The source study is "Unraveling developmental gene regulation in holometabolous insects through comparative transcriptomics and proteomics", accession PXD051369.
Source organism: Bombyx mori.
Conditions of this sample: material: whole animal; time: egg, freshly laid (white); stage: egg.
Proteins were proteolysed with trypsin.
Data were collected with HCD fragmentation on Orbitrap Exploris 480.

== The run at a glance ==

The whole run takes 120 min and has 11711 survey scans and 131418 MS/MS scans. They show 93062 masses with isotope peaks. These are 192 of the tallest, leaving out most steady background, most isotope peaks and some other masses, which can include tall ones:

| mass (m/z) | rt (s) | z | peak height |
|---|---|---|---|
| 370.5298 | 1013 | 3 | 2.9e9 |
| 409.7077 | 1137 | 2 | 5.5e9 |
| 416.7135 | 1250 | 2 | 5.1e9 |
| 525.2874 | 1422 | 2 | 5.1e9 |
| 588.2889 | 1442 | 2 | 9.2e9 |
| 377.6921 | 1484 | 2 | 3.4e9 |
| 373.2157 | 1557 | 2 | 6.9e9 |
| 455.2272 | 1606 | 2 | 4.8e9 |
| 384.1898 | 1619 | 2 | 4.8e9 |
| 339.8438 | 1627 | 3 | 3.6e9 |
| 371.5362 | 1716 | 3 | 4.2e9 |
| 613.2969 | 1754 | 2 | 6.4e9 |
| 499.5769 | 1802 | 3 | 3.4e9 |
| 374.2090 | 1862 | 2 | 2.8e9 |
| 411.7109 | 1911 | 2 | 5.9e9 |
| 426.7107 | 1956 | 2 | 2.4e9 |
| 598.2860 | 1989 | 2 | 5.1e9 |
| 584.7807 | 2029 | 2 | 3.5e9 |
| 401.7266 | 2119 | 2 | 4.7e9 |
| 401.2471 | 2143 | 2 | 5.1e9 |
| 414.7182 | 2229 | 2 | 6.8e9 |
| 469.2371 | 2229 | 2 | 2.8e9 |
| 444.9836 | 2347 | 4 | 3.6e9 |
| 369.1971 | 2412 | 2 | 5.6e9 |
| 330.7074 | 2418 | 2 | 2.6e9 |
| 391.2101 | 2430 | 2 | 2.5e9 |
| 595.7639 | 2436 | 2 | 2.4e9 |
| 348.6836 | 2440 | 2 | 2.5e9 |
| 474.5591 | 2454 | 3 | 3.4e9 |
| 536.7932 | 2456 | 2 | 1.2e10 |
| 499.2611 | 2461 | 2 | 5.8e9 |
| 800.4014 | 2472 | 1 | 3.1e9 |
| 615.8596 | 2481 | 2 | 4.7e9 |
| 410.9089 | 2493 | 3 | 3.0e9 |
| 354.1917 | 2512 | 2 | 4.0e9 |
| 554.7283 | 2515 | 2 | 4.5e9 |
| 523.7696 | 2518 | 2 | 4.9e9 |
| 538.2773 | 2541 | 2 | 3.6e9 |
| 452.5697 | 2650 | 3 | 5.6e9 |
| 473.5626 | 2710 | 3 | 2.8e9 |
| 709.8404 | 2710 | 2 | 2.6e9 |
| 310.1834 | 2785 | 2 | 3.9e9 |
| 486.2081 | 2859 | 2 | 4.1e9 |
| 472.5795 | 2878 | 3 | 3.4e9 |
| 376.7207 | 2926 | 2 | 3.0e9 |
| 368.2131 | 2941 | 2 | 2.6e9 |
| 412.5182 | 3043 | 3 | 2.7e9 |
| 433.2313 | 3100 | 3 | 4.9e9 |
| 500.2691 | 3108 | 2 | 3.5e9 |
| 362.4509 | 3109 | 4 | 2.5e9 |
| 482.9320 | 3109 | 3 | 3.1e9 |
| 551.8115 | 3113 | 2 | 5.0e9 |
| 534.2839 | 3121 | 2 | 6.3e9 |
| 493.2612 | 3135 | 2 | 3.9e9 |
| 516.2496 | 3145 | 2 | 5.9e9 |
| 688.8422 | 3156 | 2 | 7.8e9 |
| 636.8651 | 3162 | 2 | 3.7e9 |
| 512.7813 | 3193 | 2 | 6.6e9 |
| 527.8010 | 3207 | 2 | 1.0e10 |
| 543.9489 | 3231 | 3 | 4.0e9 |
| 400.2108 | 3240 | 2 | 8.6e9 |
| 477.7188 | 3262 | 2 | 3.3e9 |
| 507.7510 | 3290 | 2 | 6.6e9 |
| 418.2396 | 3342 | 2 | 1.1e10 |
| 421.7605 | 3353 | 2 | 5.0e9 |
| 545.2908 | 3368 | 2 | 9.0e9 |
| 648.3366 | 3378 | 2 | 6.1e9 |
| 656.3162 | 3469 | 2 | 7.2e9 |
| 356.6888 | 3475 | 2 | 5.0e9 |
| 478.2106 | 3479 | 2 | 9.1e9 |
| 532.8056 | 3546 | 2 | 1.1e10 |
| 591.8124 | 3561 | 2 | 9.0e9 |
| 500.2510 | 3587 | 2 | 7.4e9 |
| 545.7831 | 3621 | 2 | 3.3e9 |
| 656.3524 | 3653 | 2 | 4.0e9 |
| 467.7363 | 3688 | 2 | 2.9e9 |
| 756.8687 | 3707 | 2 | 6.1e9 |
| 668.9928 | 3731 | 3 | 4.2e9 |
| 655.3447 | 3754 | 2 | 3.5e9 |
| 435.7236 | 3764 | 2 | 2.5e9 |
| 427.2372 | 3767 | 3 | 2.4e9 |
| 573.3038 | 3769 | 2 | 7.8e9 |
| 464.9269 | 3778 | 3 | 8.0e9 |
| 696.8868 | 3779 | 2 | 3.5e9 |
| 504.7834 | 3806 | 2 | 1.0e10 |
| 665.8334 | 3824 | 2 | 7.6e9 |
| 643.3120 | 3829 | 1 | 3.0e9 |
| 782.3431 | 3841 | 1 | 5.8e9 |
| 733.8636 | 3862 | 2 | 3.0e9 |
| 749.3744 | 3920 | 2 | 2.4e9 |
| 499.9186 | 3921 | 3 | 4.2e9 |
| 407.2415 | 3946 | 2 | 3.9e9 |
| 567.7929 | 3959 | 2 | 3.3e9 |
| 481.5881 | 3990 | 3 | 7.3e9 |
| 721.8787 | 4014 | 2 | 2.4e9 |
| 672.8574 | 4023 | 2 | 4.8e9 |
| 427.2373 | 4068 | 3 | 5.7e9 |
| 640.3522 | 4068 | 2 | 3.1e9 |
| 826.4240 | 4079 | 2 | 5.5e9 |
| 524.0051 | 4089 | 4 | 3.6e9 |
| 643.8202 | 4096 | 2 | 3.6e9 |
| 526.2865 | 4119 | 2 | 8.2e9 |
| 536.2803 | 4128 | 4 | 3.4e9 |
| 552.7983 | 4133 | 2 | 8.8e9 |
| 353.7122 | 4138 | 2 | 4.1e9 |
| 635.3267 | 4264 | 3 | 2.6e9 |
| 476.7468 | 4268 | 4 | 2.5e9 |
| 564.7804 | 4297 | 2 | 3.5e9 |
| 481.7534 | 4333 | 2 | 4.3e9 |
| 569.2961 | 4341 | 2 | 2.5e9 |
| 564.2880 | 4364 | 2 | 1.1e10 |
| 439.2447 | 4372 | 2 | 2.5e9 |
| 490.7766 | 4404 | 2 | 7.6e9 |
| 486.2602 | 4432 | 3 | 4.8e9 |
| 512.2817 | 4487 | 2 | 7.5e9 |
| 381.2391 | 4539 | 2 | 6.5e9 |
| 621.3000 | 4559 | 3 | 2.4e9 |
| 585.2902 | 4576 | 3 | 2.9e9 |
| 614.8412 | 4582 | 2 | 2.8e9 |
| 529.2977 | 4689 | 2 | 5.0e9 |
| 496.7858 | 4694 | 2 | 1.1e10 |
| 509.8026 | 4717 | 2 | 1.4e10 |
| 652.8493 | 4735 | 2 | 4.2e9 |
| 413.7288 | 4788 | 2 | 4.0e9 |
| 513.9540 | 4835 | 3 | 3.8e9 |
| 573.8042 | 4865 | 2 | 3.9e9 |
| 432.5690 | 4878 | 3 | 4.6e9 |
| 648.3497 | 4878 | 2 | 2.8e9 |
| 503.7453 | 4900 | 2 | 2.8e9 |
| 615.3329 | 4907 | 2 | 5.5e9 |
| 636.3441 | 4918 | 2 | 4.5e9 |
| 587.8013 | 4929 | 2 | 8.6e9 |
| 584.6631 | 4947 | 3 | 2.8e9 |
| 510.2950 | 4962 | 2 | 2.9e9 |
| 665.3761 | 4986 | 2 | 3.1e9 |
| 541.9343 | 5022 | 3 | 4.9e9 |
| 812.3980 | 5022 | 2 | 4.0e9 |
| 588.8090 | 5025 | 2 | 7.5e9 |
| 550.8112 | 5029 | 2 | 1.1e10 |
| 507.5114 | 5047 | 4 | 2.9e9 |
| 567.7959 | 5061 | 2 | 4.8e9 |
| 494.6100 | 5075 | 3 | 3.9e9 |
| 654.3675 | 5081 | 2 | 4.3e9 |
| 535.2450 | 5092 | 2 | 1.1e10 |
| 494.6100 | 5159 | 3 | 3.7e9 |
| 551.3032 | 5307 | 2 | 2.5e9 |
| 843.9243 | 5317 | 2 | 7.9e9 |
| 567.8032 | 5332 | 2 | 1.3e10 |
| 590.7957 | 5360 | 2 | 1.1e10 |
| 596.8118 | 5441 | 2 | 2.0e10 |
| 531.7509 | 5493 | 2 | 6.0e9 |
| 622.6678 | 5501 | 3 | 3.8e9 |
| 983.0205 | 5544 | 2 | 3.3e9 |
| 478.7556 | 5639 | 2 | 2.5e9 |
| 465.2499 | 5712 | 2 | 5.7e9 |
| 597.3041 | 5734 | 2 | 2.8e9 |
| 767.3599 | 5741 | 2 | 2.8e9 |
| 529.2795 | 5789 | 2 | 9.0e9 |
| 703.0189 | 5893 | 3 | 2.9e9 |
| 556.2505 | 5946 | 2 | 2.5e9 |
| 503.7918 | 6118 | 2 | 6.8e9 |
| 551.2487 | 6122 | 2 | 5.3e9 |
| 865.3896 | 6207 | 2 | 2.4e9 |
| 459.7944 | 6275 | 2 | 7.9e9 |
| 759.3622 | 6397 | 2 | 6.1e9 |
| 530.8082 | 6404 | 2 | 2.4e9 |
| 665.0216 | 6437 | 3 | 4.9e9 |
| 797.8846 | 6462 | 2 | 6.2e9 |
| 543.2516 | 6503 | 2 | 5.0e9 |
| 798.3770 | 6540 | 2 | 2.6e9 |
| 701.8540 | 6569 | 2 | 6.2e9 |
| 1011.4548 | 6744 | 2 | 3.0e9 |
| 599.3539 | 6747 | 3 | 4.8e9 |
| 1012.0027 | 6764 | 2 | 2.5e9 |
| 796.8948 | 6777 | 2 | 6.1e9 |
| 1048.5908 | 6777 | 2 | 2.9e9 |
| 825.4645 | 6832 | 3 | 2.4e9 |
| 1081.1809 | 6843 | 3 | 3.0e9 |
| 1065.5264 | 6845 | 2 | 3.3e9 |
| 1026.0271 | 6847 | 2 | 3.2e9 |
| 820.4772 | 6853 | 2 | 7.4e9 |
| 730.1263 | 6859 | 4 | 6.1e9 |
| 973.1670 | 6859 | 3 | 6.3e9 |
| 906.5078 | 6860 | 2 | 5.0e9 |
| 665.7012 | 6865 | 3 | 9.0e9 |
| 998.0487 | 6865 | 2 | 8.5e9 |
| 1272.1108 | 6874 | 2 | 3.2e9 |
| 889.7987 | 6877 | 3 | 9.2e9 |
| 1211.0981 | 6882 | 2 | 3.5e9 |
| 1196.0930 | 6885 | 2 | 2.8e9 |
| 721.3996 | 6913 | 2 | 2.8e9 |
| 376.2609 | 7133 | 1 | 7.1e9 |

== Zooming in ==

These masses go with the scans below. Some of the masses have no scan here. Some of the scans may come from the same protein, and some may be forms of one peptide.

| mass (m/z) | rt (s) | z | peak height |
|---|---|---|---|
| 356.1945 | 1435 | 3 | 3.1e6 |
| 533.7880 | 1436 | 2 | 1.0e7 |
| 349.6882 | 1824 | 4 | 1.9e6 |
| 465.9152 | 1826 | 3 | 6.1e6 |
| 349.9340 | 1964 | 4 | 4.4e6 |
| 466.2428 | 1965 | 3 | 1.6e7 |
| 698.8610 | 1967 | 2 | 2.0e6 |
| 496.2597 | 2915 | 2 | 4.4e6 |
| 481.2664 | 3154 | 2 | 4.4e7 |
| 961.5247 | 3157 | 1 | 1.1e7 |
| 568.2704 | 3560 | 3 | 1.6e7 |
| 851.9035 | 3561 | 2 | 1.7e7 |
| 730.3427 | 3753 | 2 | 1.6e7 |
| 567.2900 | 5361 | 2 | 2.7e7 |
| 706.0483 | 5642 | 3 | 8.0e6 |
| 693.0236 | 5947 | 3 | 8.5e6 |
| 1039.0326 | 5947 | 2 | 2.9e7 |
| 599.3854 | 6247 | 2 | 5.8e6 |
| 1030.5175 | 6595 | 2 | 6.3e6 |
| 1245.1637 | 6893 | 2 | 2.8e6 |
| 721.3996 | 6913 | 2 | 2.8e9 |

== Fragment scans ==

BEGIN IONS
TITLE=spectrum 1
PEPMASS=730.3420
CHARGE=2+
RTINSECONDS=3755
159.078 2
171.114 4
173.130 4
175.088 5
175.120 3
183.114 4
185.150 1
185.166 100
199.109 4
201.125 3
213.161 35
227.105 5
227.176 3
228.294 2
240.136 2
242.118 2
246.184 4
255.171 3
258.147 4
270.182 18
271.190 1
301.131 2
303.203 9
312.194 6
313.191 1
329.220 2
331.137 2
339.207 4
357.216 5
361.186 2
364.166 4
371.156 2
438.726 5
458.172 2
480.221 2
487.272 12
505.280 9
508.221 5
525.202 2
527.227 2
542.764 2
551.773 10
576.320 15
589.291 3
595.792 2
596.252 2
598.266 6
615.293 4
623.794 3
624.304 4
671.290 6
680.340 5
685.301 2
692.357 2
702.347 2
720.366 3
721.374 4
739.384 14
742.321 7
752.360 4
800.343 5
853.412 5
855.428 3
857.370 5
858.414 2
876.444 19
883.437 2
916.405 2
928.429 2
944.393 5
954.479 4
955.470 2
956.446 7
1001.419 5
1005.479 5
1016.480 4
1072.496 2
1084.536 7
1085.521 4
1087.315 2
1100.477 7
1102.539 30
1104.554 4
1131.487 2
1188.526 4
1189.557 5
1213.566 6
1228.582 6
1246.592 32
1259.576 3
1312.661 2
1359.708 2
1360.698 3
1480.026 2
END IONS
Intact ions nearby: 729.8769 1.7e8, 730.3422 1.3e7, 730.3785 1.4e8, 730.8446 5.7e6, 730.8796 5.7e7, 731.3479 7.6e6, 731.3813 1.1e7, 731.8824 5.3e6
Best candidate: LSAGDYTYVEGER
Probability correct: 0.90
Source protein: DJ-1/PfpI domain-containing protein (100422789, A0A8R2GA95)
Peaks accounted for: a2 at 173.130; y1 at 175.120; b2-H2O at 183.114; b2 at 201.125; y3 at 361.186; y5 at 589.291; y6 at 752.360; y7 at 853.412; y8 at 1016.480; y9 at 1131.487; y10 at 1188.526; y11 at 1259.576

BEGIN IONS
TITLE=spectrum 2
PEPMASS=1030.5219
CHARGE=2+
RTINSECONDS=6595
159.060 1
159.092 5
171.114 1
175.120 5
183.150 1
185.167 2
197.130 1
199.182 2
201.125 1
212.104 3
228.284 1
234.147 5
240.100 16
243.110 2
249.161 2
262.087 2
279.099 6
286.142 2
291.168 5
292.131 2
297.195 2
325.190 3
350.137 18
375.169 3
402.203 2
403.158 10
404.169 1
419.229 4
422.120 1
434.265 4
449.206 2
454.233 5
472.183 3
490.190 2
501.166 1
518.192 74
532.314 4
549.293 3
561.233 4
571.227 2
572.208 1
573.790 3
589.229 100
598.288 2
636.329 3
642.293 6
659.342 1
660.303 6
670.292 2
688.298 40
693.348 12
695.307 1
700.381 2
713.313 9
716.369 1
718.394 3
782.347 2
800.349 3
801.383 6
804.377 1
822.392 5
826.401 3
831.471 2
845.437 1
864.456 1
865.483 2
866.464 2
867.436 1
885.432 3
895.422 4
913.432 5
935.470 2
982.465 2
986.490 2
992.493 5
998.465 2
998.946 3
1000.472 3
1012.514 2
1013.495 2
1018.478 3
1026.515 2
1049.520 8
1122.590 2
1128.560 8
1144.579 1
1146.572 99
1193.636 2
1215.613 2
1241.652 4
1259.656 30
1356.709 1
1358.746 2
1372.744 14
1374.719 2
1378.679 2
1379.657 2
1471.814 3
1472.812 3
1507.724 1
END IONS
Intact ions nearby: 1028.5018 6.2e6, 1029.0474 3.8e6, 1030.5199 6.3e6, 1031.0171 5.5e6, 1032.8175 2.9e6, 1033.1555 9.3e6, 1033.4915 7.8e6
Best candidate: (pyro)-QQYDAVILPGGLEGSDSLSK
Probability correct: 0.99
Source protein: DJ-1/PfpI domain-containing protein (100422789, A0A8R2GA95)
Peaks accounted for: int(AV) at 171.114; int(SL) at 201.125; a2 at 212.104; y2 at 234.147; b2 at 240.100; int(YD) at 279.099; int(DAV) at 286.142; int(QY) at 292.131; int(LPGG) at 325.190; int(YDA) at 350.137; a3 at 375.169; y4 at 434.265; int(YDAV) at 449.206; int(PGGLE) at 454.233; b4-NH3 at 501.166; b4 at 518.192; y5 at 549.293; a5 at 561.233; b5-NH3 at 572.208; y12++ at 573.790; b5 at 589.229; y6 at 636.329; a6 at 660.303; b6-H2O at 670.292; b6 at 688.298; y7 at 693.348; b7 at 801.383; y8-H2O at 804.377; y8 at 822.392; y9 at 935.470; y10 at 992.493; y11 at 1049.520; y12-H2O at 1128.560; y12 at 1146.572; y13-H2O at 1241.652; y13 at 1259.656; y14 at 1372.744; y15 at 1471.814; y15 isotope at 1472.812

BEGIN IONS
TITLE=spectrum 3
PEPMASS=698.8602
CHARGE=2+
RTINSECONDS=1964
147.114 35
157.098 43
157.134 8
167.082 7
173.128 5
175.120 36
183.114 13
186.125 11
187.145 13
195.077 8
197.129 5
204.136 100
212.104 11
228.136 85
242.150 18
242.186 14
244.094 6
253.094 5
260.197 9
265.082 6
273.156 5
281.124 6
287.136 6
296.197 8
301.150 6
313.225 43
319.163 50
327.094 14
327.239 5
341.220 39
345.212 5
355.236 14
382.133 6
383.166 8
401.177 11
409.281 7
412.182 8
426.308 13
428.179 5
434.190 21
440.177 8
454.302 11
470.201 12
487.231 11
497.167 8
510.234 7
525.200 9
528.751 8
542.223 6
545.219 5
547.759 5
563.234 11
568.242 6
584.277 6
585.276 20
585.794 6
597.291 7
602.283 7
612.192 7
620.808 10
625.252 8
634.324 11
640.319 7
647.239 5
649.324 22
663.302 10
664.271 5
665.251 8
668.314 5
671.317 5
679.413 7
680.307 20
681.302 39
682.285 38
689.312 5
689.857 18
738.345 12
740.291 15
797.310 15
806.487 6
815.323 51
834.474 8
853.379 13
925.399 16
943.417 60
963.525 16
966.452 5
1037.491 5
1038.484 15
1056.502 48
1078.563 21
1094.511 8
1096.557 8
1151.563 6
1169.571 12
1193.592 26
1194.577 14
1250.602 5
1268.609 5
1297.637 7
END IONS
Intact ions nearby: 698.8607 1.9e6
Best candidate: VGALLKDHEDN(deam)GK
Probability correct: 0.99
Source protein: DJ-1/PfpI domain-containing protein (100422789, A0A8R2GA95)
Peaks accounted for: y1 at 147.114; b2 at 157.098; y2-H2O at 186.125; y2 at 204.136; b3 at 228.136; int(GAL) at 242.150; int(LK) at 242.186; int(DH) at 253.094; y3-H2O at 301.150; a4 at 313.225; y3 at 319.163; b4 at 341.220; int(GALL) at 355.236; a5 at 426.308; y4 at 434.190; b5 at 454.302; int(DHED) at 497.167; int(KDHE) at 510.234; y9++ at 528.751; y5-H2O at 545.219; y5 at 563.234; b11++ at 597.291; y11++ at 620.808; y12-H2O++ at 640.319; y12++ at 649.324; b7-H2O at 679.413; y6-H2O at 682.285; precursor-H2O++ at 689.857; y7-H2O at 797.310; a8 at 806.487; y7 at 815.323; b8 at 834.474; y8-H2O at 925.399; y8 at 943.417; b9 at 963.525; y9-H2O at 1038.484; y9 at 1056.502; b10 at 1078.563; y10-H2O at 1151.563; y10 at 1169.571; b11 at 1193.592; b12 at 1250.602; y12 at 1297.637

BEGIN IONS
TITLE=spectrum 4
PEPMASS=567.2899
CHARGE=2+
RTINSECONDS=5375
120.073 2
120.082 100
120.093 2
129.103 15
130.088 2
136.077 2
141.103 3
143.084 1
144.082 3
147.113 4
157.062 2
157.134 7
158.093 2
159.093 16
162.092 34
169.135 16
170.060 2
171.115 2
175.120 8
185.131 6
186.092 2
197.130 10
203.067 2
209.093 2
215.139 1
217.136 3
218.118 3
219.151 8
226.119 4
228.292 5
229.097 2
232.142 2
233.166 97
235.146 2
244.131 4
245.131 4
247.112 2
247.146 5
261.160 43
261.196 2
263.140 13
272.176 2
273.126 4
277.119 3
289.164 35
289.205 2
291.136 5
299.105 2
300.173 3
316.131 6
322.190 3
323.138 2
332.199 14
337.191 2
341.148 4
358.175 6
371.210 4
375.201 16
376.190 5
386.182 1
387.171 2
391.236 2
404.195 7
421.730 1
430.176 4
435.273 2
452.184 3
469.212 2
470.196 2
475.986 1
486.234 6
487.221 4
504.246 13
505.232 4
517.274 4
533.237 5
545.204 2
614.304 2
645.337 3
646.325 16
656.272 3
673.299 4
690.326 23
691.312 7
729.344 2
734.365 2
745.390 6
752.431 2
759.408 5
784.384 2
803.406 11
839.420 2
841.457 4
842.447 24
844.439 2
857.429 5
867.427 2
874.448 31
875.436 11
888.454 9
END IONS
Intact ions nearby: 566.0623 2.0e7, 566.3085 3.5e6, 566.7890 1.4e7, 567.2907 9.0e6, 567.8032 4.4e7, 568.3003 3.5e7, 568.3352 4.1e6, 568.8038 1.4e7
Best candidate: unassigned

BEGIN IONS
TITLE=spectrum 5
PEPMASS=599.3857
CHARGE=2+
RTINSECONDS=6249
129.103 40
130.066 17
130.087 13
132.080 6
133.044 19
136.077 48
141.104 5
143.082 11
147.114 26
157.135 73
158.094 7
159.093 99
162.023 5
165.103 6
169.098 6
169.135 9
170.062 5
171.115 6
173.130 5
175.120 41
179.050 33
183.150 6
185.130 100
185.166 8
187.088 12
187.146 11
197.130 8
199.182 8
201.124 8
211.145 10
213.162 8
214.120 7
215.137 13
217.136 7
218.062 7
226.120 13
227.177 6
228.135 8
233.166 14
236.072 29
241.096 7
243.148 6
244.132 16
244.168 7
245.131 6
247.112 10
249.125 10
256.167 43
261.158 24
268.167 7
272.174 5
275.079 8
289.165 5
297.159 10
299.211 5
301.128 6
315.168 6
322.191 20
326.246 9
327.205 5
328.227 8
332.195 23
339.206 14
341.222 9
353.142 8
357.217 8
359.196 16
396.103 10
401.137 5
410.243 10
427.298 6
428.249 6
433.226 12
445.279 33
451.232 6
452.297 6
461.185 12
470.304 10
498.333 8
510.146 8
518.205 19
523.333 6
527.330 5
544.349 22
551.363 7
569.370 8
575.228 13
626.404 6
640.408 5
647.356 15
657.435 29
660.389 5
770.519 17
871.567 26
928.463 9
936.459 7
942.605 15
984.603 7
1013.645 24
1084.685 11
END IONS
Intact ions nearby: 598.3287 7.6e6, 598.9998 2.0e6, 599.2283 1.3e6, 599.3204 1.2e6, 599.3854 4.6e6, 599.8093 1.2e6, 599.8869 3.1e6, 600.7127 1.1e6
Best candidate: LAAATLLVLANK
Probability correct: 0.99
Source protein: ADP-ribosylation factor-like protein 2 (A0A8R2AHB3)
Peaks accounted for: y1-H2O at 129.103; y1-NH3 at 130.087; y1 at 147.114; a2 at 157.135; b2 at 185.130; int(AAA) at 214.120; y2-H2O at 243.148; y2-NH3 at 244.132; b3 at 256.167; y2 at 261.158; a4 at 299.211; y3-NH3 at 315.168; int(LLV) at 326.246; b4 at 327.205; int(TLL) at 328.227; y3 at 332.195; int(AATL) at 357.217; b5-H2O at 410.243; b5 at 428.249; y4 at 445.279; b6-H2O at 523.333; y5 at 544.349; y6-NH3 at 640.408; y6 at 657.435; y7 at 770.519; y8 at 871.567; y9 at 942.605; y10 at 1013.645; y11 at 1084.685

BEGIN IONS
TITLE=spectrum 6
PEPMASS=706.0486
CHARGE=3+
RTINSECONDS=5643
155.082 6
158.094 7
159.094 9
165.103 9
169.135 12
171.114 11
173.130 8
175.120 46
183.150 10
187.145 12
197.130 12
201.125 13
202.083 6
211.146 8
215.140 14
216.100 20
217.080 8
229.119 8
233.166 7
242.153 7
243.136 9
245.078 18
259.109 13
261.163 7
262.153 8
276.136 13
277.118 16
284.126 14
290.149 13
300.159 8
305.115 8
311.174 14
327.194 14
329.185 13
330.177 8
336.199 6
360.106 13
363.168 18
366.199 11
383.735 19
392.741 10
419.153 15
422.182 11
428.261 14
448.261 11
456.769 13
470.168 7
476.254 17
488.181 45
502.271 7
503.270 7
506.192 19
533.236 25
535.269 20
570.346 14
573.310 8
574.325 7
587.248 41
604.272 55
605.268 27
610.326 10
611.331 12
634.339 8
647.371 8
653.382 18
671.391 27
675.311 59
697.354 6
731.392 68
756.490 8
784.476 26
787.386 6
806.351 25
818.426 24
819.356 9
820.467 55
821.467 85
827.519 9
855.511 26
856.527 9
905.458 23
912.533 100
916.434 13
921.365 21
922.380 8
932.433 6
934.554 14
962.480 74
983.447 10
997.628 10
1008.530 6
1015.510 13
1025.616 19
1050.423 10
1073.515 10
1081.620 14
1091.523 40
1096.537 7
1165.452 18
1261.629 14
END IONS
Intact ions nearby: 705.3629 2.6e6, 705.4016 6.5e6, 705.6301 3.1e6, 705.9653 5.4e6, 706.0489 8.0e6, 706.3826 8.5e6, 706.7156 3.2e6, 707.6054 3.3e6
Best candidate: RGGVTVTLAGLEGSSPVLC(cam)SR
Probability correct: 0.99
Source protein: DJ-1/PfpI domain-containing protein (100422789, A0A8R2GA95)
Peaks accounted for: y1-NH3 at 158.094; y1 at 175.120; int(LAG) at 242.153; y2 at 262.153; int(GLE) at 300.159; b7-H2O++ at 327.194; b7++ at 336.199; y6++ at 366.199; b8-H2O++ at 383.735; b8++ at 392.741; y3 at 422.182; b9++ at 428.261; b10-NH3++ at 448.261; b10++ at 456.769; y4 at 535.269; b6 at 570.346; y5 at 634.339; b7-H2O at 653.382; b7 at 671.391; y6 at 731.392; b8 at 784.476; y7 at 818.426; a9 at 827.519; b9 at 855.511; y8 at 905.458; b10 at 912.533; y9 at 962.480; a11 at 997.628; b11 at 1025.616; y10-H2O at 1073.515; y10 at 1091.523; y12 at 1261.629

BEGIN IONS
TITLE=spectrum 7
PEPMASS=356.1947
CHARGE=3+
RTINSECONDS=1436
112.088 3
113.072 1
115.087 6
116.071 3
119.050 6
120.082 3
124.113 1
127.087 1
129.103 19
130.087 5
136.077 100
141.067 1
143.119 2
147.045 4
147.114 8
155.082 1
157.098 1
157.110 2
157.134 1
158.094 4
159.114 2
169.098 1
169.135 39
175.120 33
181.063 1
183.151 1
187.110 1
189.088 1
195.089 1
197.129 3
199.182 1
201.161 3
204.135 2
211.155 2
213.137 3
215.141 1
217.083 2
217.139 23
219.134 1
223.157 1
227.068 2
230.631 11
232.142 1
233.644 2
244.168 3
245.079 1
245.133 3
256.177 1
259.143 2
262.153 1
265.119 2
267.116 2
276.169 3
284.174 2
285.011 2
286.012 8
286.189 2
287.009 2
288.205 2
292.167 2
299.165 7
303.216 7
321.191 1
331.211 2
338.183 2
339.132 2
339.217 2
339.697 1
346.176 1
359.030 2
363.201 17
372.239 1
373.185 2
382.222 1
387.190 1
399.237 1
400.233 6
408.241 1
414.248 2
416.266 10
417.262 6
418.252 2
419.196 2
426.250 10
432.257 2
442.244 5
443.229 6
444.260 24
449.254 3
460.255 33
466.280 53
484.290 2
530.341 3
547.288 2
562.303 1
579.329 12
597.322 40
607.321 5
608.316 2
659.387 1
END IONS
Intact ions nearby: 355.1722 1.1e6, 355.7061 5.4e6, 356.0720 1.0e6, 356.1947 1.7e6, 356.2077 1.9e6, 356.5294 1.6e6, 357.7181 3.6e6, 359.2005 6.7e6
Best candidate: RVTSYPSTR
Probability correct: 0.99
Source protein: DJ-1/PfpI domain-containing protein (100422789, A0A8R2GA95)
Peaks accounted for: imm. R-NH3 at 112.088; b2-NH3++ at 120.082; imm. Y at 136.077; y1-H2O at 157.110; y1-NH3 at 158.094; y1 at 175.120; int(TS) at 189.088; y4++ at 230.631; b2 at 256.177; y2-NH3 at 259.143; y2 at 276.169; b3-H2O at 339.217; y3-NH3 at 346.176; y3 at 363.201; a4 at 416.266; b4-H2O at 426.250; y4-H2O at 442.244; y4-NH3 at 443.229; b4 at 444.260; y4 at 460.255; a5 at 579.329; b5 at 607.321

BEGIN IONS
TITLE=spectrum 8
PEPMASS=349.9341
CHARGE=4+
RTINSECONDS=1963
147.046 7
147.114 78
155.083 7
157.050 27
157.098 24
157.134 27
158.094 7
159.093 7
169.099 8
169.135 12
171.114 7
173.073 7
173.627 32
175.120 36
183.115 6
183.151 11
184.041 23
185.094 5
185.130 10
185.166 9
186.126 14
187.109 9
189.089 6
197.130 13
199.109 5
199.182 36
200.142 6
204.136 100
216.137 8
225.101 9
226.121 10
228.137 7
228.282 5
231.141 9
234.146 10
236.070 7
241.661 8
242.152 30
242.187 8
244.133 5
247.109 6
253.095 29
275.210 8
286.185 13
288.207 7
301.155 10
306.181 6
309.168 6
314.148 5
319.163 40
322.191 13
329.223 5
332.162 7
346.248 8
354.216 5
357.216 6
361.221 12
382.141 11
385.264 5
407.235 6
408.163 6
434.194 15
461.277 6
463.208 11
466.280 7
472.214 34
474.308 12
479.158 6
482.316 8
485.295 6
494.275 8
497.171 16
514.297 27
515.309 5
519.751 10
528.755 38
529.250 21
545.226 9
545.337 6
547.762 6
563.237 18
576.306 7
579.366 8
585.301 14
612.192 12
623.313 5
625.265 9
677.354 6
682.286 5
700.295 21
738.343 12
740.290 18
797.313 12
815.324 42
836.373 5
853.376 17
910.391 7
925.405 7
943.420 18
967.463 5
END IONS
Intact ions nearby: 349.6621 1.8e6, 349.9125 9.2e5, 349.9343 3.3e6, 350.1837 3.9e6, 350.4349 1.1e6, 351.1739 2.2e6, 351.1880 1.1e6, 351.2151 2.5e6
The same neutral mass as scan 3, in a different charge state and at about the same time. The peaks in common include that scan's y1, y2, y3, y4, y5, y7, y8 and y9++.
Best candidate: VGALLKDHEDN(deam)GK
Probability correct: 0.99
Source protein: DJ-1/PfpI domain-containing protein (100422789, A0A8R2GA95)
Peaks accounted for: y1 at 147.114; b2 at 157.098; y2-H2O at 186.126; y2-NH3 at 187.109; a3 at 200.142; y2 at 204.136; b3 at 228.137; int(GAL) at 242.152; y3-H2O at 301.155; y3 at 319.163; int(LKD) at 357.216; int(DHE) at 382.141; y7++ at 408.163; y4 at 434.194; y8-H2O++ at 463.208; y8++ at 472.214; int(LKDH) at 494.275; y9-H2O++ at 519.751; y9++ at 528.755; y5-H2O at 545.226; y5 at 563.237; y10++ at 585.301; y6-H2O at 682.286; y6 at 700.295; y7-H2O at 797.313; y7 at 815.324; y8-H2O at 925.405; y8 at 943.420

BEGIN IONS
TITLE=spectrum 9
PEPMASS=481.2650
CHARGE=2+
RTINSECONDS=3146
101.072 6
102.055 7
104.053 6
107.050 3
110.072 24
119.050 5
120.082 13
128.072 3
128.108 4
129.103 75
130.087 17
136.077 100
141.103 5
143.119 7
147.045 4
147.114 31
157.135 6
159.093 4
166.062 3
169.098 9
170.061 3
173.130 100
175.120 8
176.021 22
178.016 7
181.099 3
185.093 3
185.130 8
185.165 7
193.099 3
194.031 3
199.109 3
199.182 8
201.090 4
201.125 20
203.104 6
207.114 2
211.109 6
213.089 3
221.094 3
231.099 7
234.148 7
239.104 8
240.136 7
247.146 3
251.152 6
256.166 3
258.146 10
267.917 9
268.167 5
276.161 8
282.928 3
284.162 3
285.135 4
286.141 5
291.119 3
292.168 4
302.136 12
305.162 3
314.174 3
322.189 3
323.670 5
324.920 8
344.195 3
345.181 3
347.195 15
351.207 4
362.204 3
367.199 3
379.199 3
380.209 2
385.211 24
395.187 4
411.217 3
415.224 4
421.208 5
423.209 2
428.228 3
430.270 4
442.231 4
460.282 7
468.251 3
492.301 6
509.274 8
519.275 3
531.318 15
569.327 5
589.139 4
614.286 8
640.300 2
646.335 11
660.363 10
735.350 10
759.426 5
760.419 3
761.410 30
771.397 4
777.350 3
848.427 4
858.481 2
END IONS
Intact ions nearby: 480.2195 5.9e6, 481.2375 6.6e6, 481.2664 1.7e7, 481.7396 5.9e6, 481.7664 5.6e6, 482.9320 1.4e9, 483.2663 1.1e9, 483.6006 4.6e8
Best candidate: SLTEALAEK
Probability correct: 0.99
Source protein: DJ-1/PfpI domain-containing protein (100422789, A0A8R2GA95)
Peaks accounted for: imm. E at 102.055; y1-H2O at 129.103; y1-NH3 at 130.087; y1 at 147.114; a2 at 173.130; b2 at 201.125; int(ALA) at 256.166; y2-H2O at 258.146; y2 at 276.161; b3-H2O at 284.162; int(TEA) at 302.136; int(EAL) at 314.174; y3 at 347.195; int(EALA) at 385.211; int(LTEA) at 415.224; y4 at 460.282; y5 at 531.318; y6 at 660.363; y7 at 761.410

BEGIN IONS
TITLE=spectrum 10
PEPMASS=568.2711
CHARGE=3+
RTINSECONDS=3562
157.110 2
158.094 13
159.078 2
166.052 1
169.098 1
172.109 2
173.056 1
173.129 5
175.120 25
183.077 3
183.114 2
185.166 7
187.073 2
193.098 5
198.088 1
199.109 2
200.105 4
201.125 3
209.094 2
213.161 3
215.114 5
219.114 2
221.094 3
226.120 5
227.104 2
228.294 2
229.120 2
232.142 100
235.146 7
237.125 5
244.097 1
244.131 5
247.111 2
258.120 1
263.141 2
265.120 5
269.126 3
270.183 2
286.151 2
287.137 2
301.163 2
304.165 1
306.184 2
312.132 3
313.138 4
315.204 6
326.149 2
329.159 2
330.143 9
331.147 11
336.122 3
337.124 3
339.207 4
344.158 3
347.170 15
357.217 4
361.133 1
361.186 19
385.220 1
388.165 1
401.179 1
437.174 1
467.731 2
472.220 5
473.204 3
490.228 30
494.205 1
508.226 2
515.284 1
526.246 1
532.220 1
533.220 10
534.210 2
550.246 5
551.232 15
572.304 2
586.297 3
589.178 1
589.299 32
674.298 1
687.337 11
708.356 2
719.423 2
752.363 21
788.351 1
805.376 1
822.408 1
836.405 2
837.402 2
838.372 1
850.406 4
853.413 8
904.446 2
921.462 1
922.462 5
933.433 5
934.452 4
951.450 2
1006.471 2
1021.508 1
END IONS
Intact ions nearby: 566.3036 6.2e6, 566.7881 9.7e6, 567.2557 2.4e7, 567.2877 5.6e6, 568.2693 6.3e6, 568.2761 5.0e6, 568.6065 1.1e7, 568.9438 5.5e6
Compared with scan 1, the neutral mass is about 243.12 Da heavier. Recurring here: scan 1's y1, y3, y5, y6 and y7.
Best candidate: DKLSAGDYTYVEGER
Probability correct: 0.99
Source protein: DJ-1/PfpI domain-containing protein (100422789, A0A8R2GA95)
Peaks accounted for: y1-H2O at 157.110; y1-NH3 at 158.094; y1 at 175.120; b2-H2O at 226.120; b2-NH3 at 227.104; int(AGD) at 244.097; b2 at 244.131; y2-H2O at 286.151; y2-NH3 at 287.137; y2 at 304.165; int(GDY) at 336.122; b3-H2O at 339.207; y3-NH3 at 344.158; b3 at 357.217; y3 at 361.186; y4-H2O at 472.220; y4-NH3 at 473.204; y4 at 490.228; b5 at 515.284; b6 at 572.304; y5 at 589.299; b7 at 687.337; y6 at 752.363; a8 at 822.408; b8 at 850.406; y7 at 853.413; b9-H2O at 933.433; b9 at 951.450

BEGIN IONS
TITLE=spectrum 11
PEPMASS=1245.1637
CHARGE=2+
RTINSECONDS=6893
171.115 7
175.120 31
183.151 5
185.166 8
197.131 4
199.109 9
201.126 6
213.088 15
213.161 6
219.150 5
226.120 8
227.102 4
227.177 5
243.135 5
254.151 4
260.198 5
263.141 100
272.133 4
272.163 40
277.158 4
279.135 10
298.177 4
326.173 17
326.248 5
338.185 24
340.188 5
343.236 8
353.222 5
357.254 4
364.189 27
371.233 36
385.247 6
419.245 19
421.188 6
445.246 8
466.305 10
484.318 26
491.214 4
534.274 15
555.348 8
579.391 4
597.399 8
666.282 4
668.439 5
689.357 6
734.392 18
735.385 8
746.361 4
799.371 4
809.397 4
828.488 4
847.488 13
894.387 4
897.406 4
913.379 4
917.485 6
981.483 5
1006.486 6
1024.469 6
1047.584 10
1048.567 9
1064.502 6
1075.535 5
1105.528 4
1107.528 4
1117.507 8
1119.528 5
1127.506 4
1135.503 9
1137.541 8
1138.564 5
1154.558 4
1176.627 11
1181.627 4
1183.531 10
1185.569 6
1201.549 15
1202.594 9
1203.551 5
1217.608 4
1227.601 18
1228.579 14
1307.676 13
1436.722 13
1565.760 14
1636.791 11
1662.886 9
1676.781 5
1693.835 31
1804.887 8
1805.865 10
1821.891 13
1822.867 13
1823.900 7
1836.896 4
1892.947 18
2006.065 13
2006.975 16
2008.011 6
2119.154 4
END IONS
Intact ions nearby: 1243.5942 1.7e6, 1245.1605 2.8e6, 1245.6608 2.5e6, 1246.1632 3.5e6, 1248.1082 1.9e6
Best candidate: SALVILAQGAEEMETVITVDMLR
Probability correct: 0.99
Source protein: DJ-1/PfpI domain-containing protein (100422789, A0A8R2GA95)
Peaks accounted for: y1 at 175.120; b3-H2O at 254.151; b3 at 272.163; int(LVI) at 326.248; a4 at 343.236; b4-H2O at 353.222; b4 at 371.233; y3 at 419.245; b5-H2O at 466.305; b5 at 484.318; y4 at 534.274; b6-H2O at 579.391; b6 at 597.399; b7 at 668.439; y6 at 734.392; y7 at 847.488; y9 at 1047.584; y10 at 1176.627; y11 at 1307.676; y12 at 1436.722; y13 at 1565.760; y14 at 1636.791; y15-NH3 at 1676.781; y15 at 1693.835; y16-NH3 at 1804.887; y16 at 1821.891; y17 at 1892.947

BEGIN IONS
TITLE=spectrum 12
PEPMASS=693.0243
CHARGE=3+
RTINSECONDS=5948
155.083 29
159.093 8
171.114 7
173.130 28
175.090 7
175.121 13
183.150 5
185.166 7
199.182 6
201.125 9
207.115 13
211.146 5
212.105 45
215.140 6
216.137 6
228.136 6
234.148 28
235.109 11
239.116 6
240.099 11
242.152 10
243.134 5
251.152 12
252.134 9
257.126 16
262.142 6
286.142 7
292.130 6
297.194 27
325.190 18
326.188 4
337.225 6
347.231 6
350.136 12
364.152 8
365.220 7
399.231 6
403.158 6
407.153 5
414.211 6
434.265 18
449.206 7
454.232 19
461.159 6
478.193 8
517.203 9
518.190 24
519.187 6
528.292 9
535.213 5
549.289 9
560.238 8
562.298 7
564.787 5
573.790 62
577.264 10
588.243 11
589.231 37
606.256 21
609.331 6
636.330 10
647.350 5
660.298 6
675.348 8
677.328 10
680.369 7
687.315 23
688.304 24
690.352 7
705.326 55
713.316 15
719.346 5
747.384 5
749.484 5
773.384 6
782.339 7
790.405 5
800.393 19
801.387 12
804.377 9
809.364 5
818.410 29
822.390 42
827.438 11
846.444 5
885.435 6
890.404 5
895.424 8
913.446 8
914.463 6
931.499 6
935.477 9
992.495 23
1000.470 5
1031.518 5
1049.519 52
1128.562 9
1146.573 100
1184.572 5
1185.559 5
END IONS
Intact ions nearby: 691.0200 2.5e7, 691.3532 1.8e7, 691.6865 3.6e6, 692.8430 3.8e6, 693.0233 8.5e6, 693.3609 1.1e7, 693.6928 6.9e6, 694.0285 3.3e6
Against scan 2, this peptide measures about 17.02 Da heavier. Shared peaks include scan 2's y5, y6, y8, y9, y10, y11, y12 and y12++. Shifted by that mass: scan 2's b2 to 257.126, b5 to 606.256, b6 to 705.326, b7 to 818.410.
Best candidate: QQYDAVILPGGLEGSDSLSK
Probability correct: 0.99
Source protein: DJ-1/PfpI domain-containing protein (100422789, A0A8R2GA95)
Peaks accounted for: int(PG) at 155.083; int(AV) at 171.114; int(SL-CO) at 173.130; int(LP-CO) at 183.150; int(SL) at 201.125; int(LP) at 211.146; int(PGG) at 212.105; int(LE-CO) at 215.140; y2-H2O at 216.137; int(GGL) at 228.136; y2 at 234.148; b2-H2O at 239.116; b2-NH3 at 240.099; int(LE) at 243.134; b2 at 257.126; int(DAV) at 286.142; int(QY) at 292.130; int(LPGG) at 325.190; y3 at 347.231; int(YDA) at 350.136; y4 at 434.265; int(YDAV) at 449.206; int(PGGLE) at 454.232; int(QYDA) at 478.193; b4-H2O at 517.203; b4-NH3 at 518.190; y5 at 549.289; y12-H2O++ at 564.787; y12++ at 573.790; b5-H2O at 588.243; b5-NH3 at 589.231; b5 at 606.256; y6 at 636.330; a6 at 677.328; b6-H2O at 687.315; b6-NH3 at 688.304; b6 at 705.326; b7-H2O at 800.393; b7-NH3 at 801.387; y8-H2O at 804.377; b7 at 818.410; y8 at 822.390; b8-NH3 at 914.463; b8 at 931.499; y9 at 935.477; y10 at 992.495; y11-H2O at 1031.518; y11 at 1049.519; y12-H2O at 1128.562; y12 at 1146.573

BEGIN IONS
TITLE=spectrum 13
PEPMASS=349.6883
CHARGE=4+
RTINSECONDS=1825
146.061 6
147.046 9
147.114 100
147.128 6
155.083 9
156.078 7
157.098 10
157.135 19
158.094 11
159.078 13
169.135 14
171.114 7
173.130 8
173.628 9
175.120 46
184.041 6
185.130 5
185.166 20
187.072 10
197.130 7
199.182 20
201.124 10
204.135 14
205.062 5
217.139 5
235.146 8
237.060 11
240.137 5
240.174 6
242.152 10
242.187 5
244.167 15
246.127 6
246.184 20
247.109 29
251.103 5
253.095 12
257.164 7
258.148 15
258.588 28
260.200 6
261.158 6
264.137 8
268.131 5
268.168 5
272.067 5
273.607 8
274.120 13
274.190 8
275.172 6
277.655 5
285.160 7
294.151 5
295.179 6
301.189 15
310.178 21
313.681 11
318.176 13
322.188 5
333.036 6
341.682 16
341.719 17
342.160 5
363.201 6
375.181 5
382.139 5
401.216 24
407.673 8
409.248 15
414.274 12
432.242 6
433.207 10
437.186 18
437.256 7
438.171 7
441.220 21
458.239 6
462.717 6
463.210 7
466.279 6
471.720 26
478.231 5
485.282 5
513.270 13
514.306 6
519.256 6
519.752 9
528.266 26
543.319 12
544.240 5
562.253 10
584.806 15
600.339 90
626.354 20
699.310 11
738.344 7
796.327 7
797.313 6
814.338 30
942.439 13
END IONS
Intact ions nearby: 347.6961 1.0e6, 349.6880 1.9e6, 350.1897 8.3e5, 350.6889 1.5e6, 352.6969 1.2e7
Against scan 3, this peptide measures about 0.98 Da lighter. The peaks in common include that scan's b2, y1 and y2. Shifted by that mass: that scan's y3 to 318.176, y4 to 433.207, y5 to 562.253, y7 to 814.338, y8 to 942.439.
Best candidate: VGALLKDHEDNGK
Probability correct: 0.99
Source protein: DJ-1/PfpI domain-containing protein (100422789, A0A8R2GA95)
Peaks accounted for: y1 at 147.114; b2 at 157.098; y2 at 204.135; int(GAL) at 242.152; y3 at 318.176; int(DHE) at 382.139; y7++ at 407.673; y4 at 433.207; y8-H2O++ at 462.717; y8-NH3++ at 463.210; y8++ at 471.720; y9-H2O++ at 519.256; y9-NH3++ at 519.752; y9++ at 528.266; y5-H2O at 544.240; y5 at 562.253; y10++ at 584.806; y6 at 699.310; y7-H2O at 796.327; y7-NH3 at 797.313; y7 at 814.338; y8 at 942.439

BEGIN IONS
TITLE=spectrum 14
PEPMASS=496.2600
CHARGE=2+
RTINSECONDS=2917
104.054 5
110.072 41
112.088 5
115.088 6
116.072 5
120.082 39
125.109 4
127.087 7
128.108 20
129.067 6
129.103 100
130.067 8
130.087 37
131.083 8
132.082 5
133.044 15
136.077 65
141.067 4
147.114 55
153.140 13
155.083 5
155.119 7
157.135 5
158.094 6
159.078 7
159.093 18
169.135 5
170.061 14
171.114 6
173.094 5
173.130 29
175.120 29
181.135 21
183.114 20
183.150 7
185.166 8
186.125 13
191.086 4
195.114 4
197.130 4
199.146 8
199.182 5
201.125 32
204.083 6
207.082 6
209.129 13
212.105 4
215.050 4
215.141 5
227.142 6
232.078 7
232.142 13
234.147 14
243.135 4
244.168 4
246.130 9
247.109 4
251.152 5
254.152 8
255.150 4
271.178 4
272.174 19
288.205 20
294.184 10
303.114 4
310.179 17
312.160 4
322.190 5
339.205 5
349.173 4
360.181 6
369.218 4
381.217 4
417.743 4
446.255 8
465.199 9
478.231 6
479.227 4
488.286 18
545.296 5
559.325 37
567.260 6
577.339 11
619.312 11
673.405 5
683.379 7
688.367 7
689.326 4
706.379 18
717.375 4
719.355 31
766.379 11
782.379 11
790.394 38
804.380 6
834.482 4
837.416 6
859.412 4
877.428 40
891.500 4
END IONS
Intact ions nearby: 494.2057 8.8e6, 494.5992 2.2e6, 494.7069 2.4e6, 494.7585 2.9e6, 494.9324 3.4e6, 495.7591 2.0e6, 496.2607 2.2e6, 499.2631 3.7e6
Best candidate: LSAC(cam)AAELR selected as M+1
Probability correct: 0.99
Source protein: ADP-ribosylation factor-like protein 2 (A0A8R2AHB3)
Peaks accounted for: imm. R-NH3 at 112.088; imm. C(cam) at 133.044; y1-NH3 at 158.094; a2 at 173.130; y1 at 175.120; b2-H2O at 183.114; b2 at 201.125; a3 at 244.168; b3-H2O at 254.152; y2-NH3 at 271.178; y2 at 288.205; int(AC(cam)A) at 303.114; y6++ at 360.181; y4 at 488.286; y5 at 559.325; y6 at 719.355; y7 at 790.394; y8-H2O at 859.412; y8 at 877.428

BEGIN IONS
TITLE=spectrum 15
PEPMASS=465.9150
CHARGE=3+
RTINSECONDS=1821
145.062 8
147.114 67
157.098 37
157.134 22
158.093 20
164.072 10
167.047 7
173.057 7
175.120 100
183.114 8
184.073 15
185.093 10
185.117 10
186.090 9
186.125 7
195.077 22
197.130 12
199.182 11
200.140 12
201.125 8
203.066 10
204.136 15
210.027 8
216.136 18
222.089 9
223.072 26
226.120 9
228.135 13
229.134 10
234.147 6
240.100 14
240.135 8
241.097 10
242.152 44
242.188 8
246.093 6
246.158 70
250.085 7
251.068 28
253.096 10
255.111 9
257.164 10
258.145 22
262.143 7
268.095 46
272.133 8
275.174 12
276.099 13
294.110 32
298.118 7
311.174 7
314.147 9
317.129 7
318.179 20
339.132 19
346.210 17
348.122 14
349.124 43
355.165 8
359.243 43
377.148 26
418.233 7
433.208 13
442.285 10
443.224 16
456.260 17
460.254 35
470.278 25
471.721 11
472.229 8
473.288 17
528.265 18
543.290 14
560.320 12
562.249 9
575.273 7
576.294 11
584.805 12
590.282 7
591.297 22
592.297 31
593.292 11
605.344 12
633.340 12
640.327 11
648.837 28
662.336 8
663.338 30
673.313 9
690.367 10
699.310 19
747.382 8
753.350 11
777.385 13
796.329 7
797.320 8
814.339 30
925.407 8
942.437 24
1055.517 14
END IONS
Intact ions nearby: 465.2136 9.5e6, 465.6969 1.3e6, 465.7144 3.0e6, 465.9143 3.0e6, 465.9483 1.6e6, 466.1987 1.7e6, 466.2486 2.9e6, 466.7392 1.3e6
The same neutral mass as scan 13, at another charge and at about the same time. Recurring here: scan 13's y4, y5, y6, y7, y8, y8++, y9++ and y10++.
Best candidate: VGALLKDHEDNGK
Probability correct: 0.99
Source protein: DJ-1/PfpI domain-containing protein (100422789, A0A8R2GA95)
Peaks accounted for: y1 at 147.114; b2 at 157.098; y2-H2O at 186.125; a3 at 200.140; y2 at 204.136; b3 at 228.135; int(GAL) at 242.152; y3 at 318.179; y4 at 433.208; y8++ at 471.721; y9++ at 528.265; y5 at 562.249; y10-NH3++ at 576.294; y10++ at 584.805; y12-NH3++ at 640.327; y12++ at 648.837; y6 at 699.310; y7-H2O at 796.329; y7-NH3 at 797.320; y7 at 814.339; y8-NH3 at 925.407; y8 at 942.437; y9 at 1055.517

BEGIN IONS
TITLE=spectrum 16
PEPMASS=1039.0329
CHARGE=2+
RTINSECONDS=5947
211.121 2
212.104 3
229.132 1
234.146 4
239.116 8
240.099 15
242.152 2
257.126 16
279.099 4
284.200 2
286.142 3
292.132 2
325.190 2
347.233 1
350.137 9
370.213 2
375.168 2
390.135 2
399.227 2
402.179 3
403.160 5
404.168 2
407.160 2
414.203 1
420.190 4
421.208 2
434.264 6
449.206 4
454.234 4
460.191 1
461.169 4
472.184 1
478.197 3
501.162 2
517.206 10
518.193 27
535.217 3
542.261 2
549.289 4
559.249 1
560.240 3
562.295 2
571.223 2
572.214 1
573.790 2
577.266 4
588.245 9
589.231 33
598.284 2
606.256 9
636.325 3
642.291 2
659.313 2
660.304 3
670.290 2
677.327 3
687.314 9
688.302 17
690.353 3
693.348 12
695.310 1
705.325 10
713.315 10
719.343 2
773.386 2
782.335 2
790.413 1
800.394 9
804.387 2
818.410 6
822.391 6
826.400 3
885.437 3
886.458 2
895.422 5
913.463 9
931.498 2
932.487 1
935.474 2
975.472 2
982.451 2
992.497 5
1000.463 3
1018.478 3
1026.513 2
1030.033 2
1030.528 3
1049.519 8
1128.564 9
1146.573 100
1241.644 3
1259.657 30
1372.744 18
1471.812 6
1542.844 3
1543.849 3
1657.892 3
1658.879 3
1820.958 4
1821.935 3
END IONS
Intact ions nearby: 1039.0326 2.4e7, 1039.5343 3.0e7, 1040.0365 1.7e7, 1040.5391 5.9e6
The same neutral mass as scan 12, in a different charge state and at about the same time. Shared peaks include that scan's y5, y6, y8, y9, y10, y11, y12 and y12++.
Best candidate: QQYDAVILPGGLEGSDSLSK
Probability correct: 0.99
Source protein: DJ-1/PfpI domain-containing protein (100422789, A0A8R2GA95)
Peaks accounted for: int(PGG) at 212.104; a2 at 229.132; y2 at 234.146; b2-H2O at 239.116; b2-NH3 at 240.099; b2 at 257.126; int(YD) at 279.099; int(AVI) at 284.200; int(DAV) at 286.142; int(QY) at 292.132; int(LPGG) at 325.190; y3 at 347.233; int(YDA) at 350.137; int(DAVI) at 399.227; b3-H2O at 402.179; b3-NH3 at 403.160; int(QYD) at 407.160; b3 at 420.190; y4 at 434.264; int(YDAV) at 449.206; int(PGGLE) at 454.234; int(QYDA) at 478.197; b4-H2O at 517.206; b4-NH3 at 518.193; b4 at 535.217; y5 at 549.289; y12++ at 573.790; b5-H2O at 588.245; b5-NH3 at 589.231; b5 at 606.256; y6 at 636.325; a6 at 677.327; b6-H2O at 687.314; b6-NH3 at 688.302; y7 at 693.348; b6 at 705.325; a7 at 790.413; b7-H2O at 800.394; y8-H2O at 804.387; b7 at 818.410; y8 at 822.391; b8 at 931.498; y9 at 935.474; y10-NH3 at 975.472; y10 at 992.497; precursor-H2O++ at 1030.033; precursor-NH3++ at 1030.528; y11 at 1049.519; y12-H2O at 1128.564; y12 at 1146.573; y13-H2O at 1241.644; y13 at 1259.657; y14 at 1372.744; y15 at 1471.812; y16 at 1542.844; y16 isotope at 1543.849

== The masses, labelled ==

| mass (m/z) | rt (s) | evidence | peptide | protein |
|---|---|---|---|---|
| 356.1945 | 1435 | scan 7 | RVTSYPSTR | DJ-1/PfpI domain-containing protein (A0A8R2GA95) |
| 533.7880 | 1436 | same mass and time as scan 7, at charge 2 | RVTSYPSTR | DJ-1/PfpI domain-containing protein (A0A8R2GA95) |
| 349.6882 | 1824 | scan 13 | VGALLKDHEDNGK | DJ-1/PfpI domain-containing protein (A0A8R2GA95) |
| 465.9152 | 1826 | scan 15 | VGALLKDHEDNGK | DJ-1/PfpI domain-containing protein (A0A8R2GA95) |
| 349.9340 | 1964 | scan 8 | VGALLKDHEDN(deam)GK | DJ-1/PfpI domain-containing protein (A0A8R2GA95) |
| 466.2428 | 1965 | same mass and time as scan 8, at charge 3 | VGALLKDHEDN(deam)GK | DJ-1/PfpI domain-containing protein (A0A8R2GA95) |
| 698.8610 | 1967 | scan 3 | VGALLKDHEDN(deam)GK | DJ-1/PfpI domain-containing protein (A0A8R2GA95) |
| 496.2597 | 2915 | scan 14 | LSAC(cam)AAELR selected as M+1 | ADP-ribosylation factor-like protein 2 (A0A8R2AHB3) |
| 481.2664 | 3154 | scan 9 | SLTEALAEK | DJ-1/PfpI domain-containing protein (A0A8R2GA95) |
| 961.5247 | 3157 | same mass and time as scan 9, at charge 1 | SLTEALAEK | DJ-1/PfpI domain-containing protein (A0A8R2GA95) |
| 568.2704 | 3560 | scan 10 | DKLSAGDYTYVEGER | DJ-1/PfpI domain-containing protein (A0A8R2GA95) |
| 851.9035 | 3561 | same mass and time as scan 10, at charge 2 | DKLSAGDYTYVEGER | DJ-1/PfpI domain-containing protein (A0A8R2GA95) |
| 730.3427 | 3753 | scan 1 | LSAGDYTYVEGER | DJ-1/PfpI domain-containing protein (A0A8R2GA95) |
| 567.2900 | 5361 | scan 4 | not assigned | - |
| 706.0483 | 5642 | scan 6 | RGGVTVTLAGLEGSSPVLC(cam)SR | DJ-1/PfpI domain-containing protein (A0A8R2GA95) |
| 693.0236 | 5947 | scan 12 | QQYDAVILPGGLEGSDSLSK | DJ-1/PfpI domain-containing protein (A0A8R2GA95) |
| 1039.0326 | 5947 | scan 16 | QQYDAVILPGGLEGSDSLSK | DJ-1/PfpI domain-containing protein (A0A8R2GA95) |
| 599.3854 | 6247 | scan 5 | LAAATLLVLANK | ADP-ribosylation factor-like protein 2 (A0A8R2AHB3) |
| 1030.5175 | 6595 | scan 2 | (pyro)-QQYDAVILPGGLEGSDSLSK | DJ-1/PfpI domain-containing protein (A0A8R2GA95) |
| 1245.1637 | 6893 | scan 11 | SALVILAQGAEEMETVITVDMLR | DJ-1/PfpI domain-containing protein (A0A8R2GA95) |
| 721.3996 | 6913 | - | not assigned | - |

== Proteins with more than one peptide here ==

- Scans 1, 2, 3, 6, 7, 8, 9, 10, 11, 12, 13, 15 and 16: 8 peptides of DJ-1/PfpI domain-containing protein (100422789, A0A8R2GA95). These scans cover residues 34-77, 86-114, 118-130 and 152-175 of its 220 residues.
- Scans 5 and 14: 2 peptides of ADP-ribosylation factor-like protein 2 (A0A8R2AHB3). These scans cover residues 99-107 and 115-126 of its 184 residues.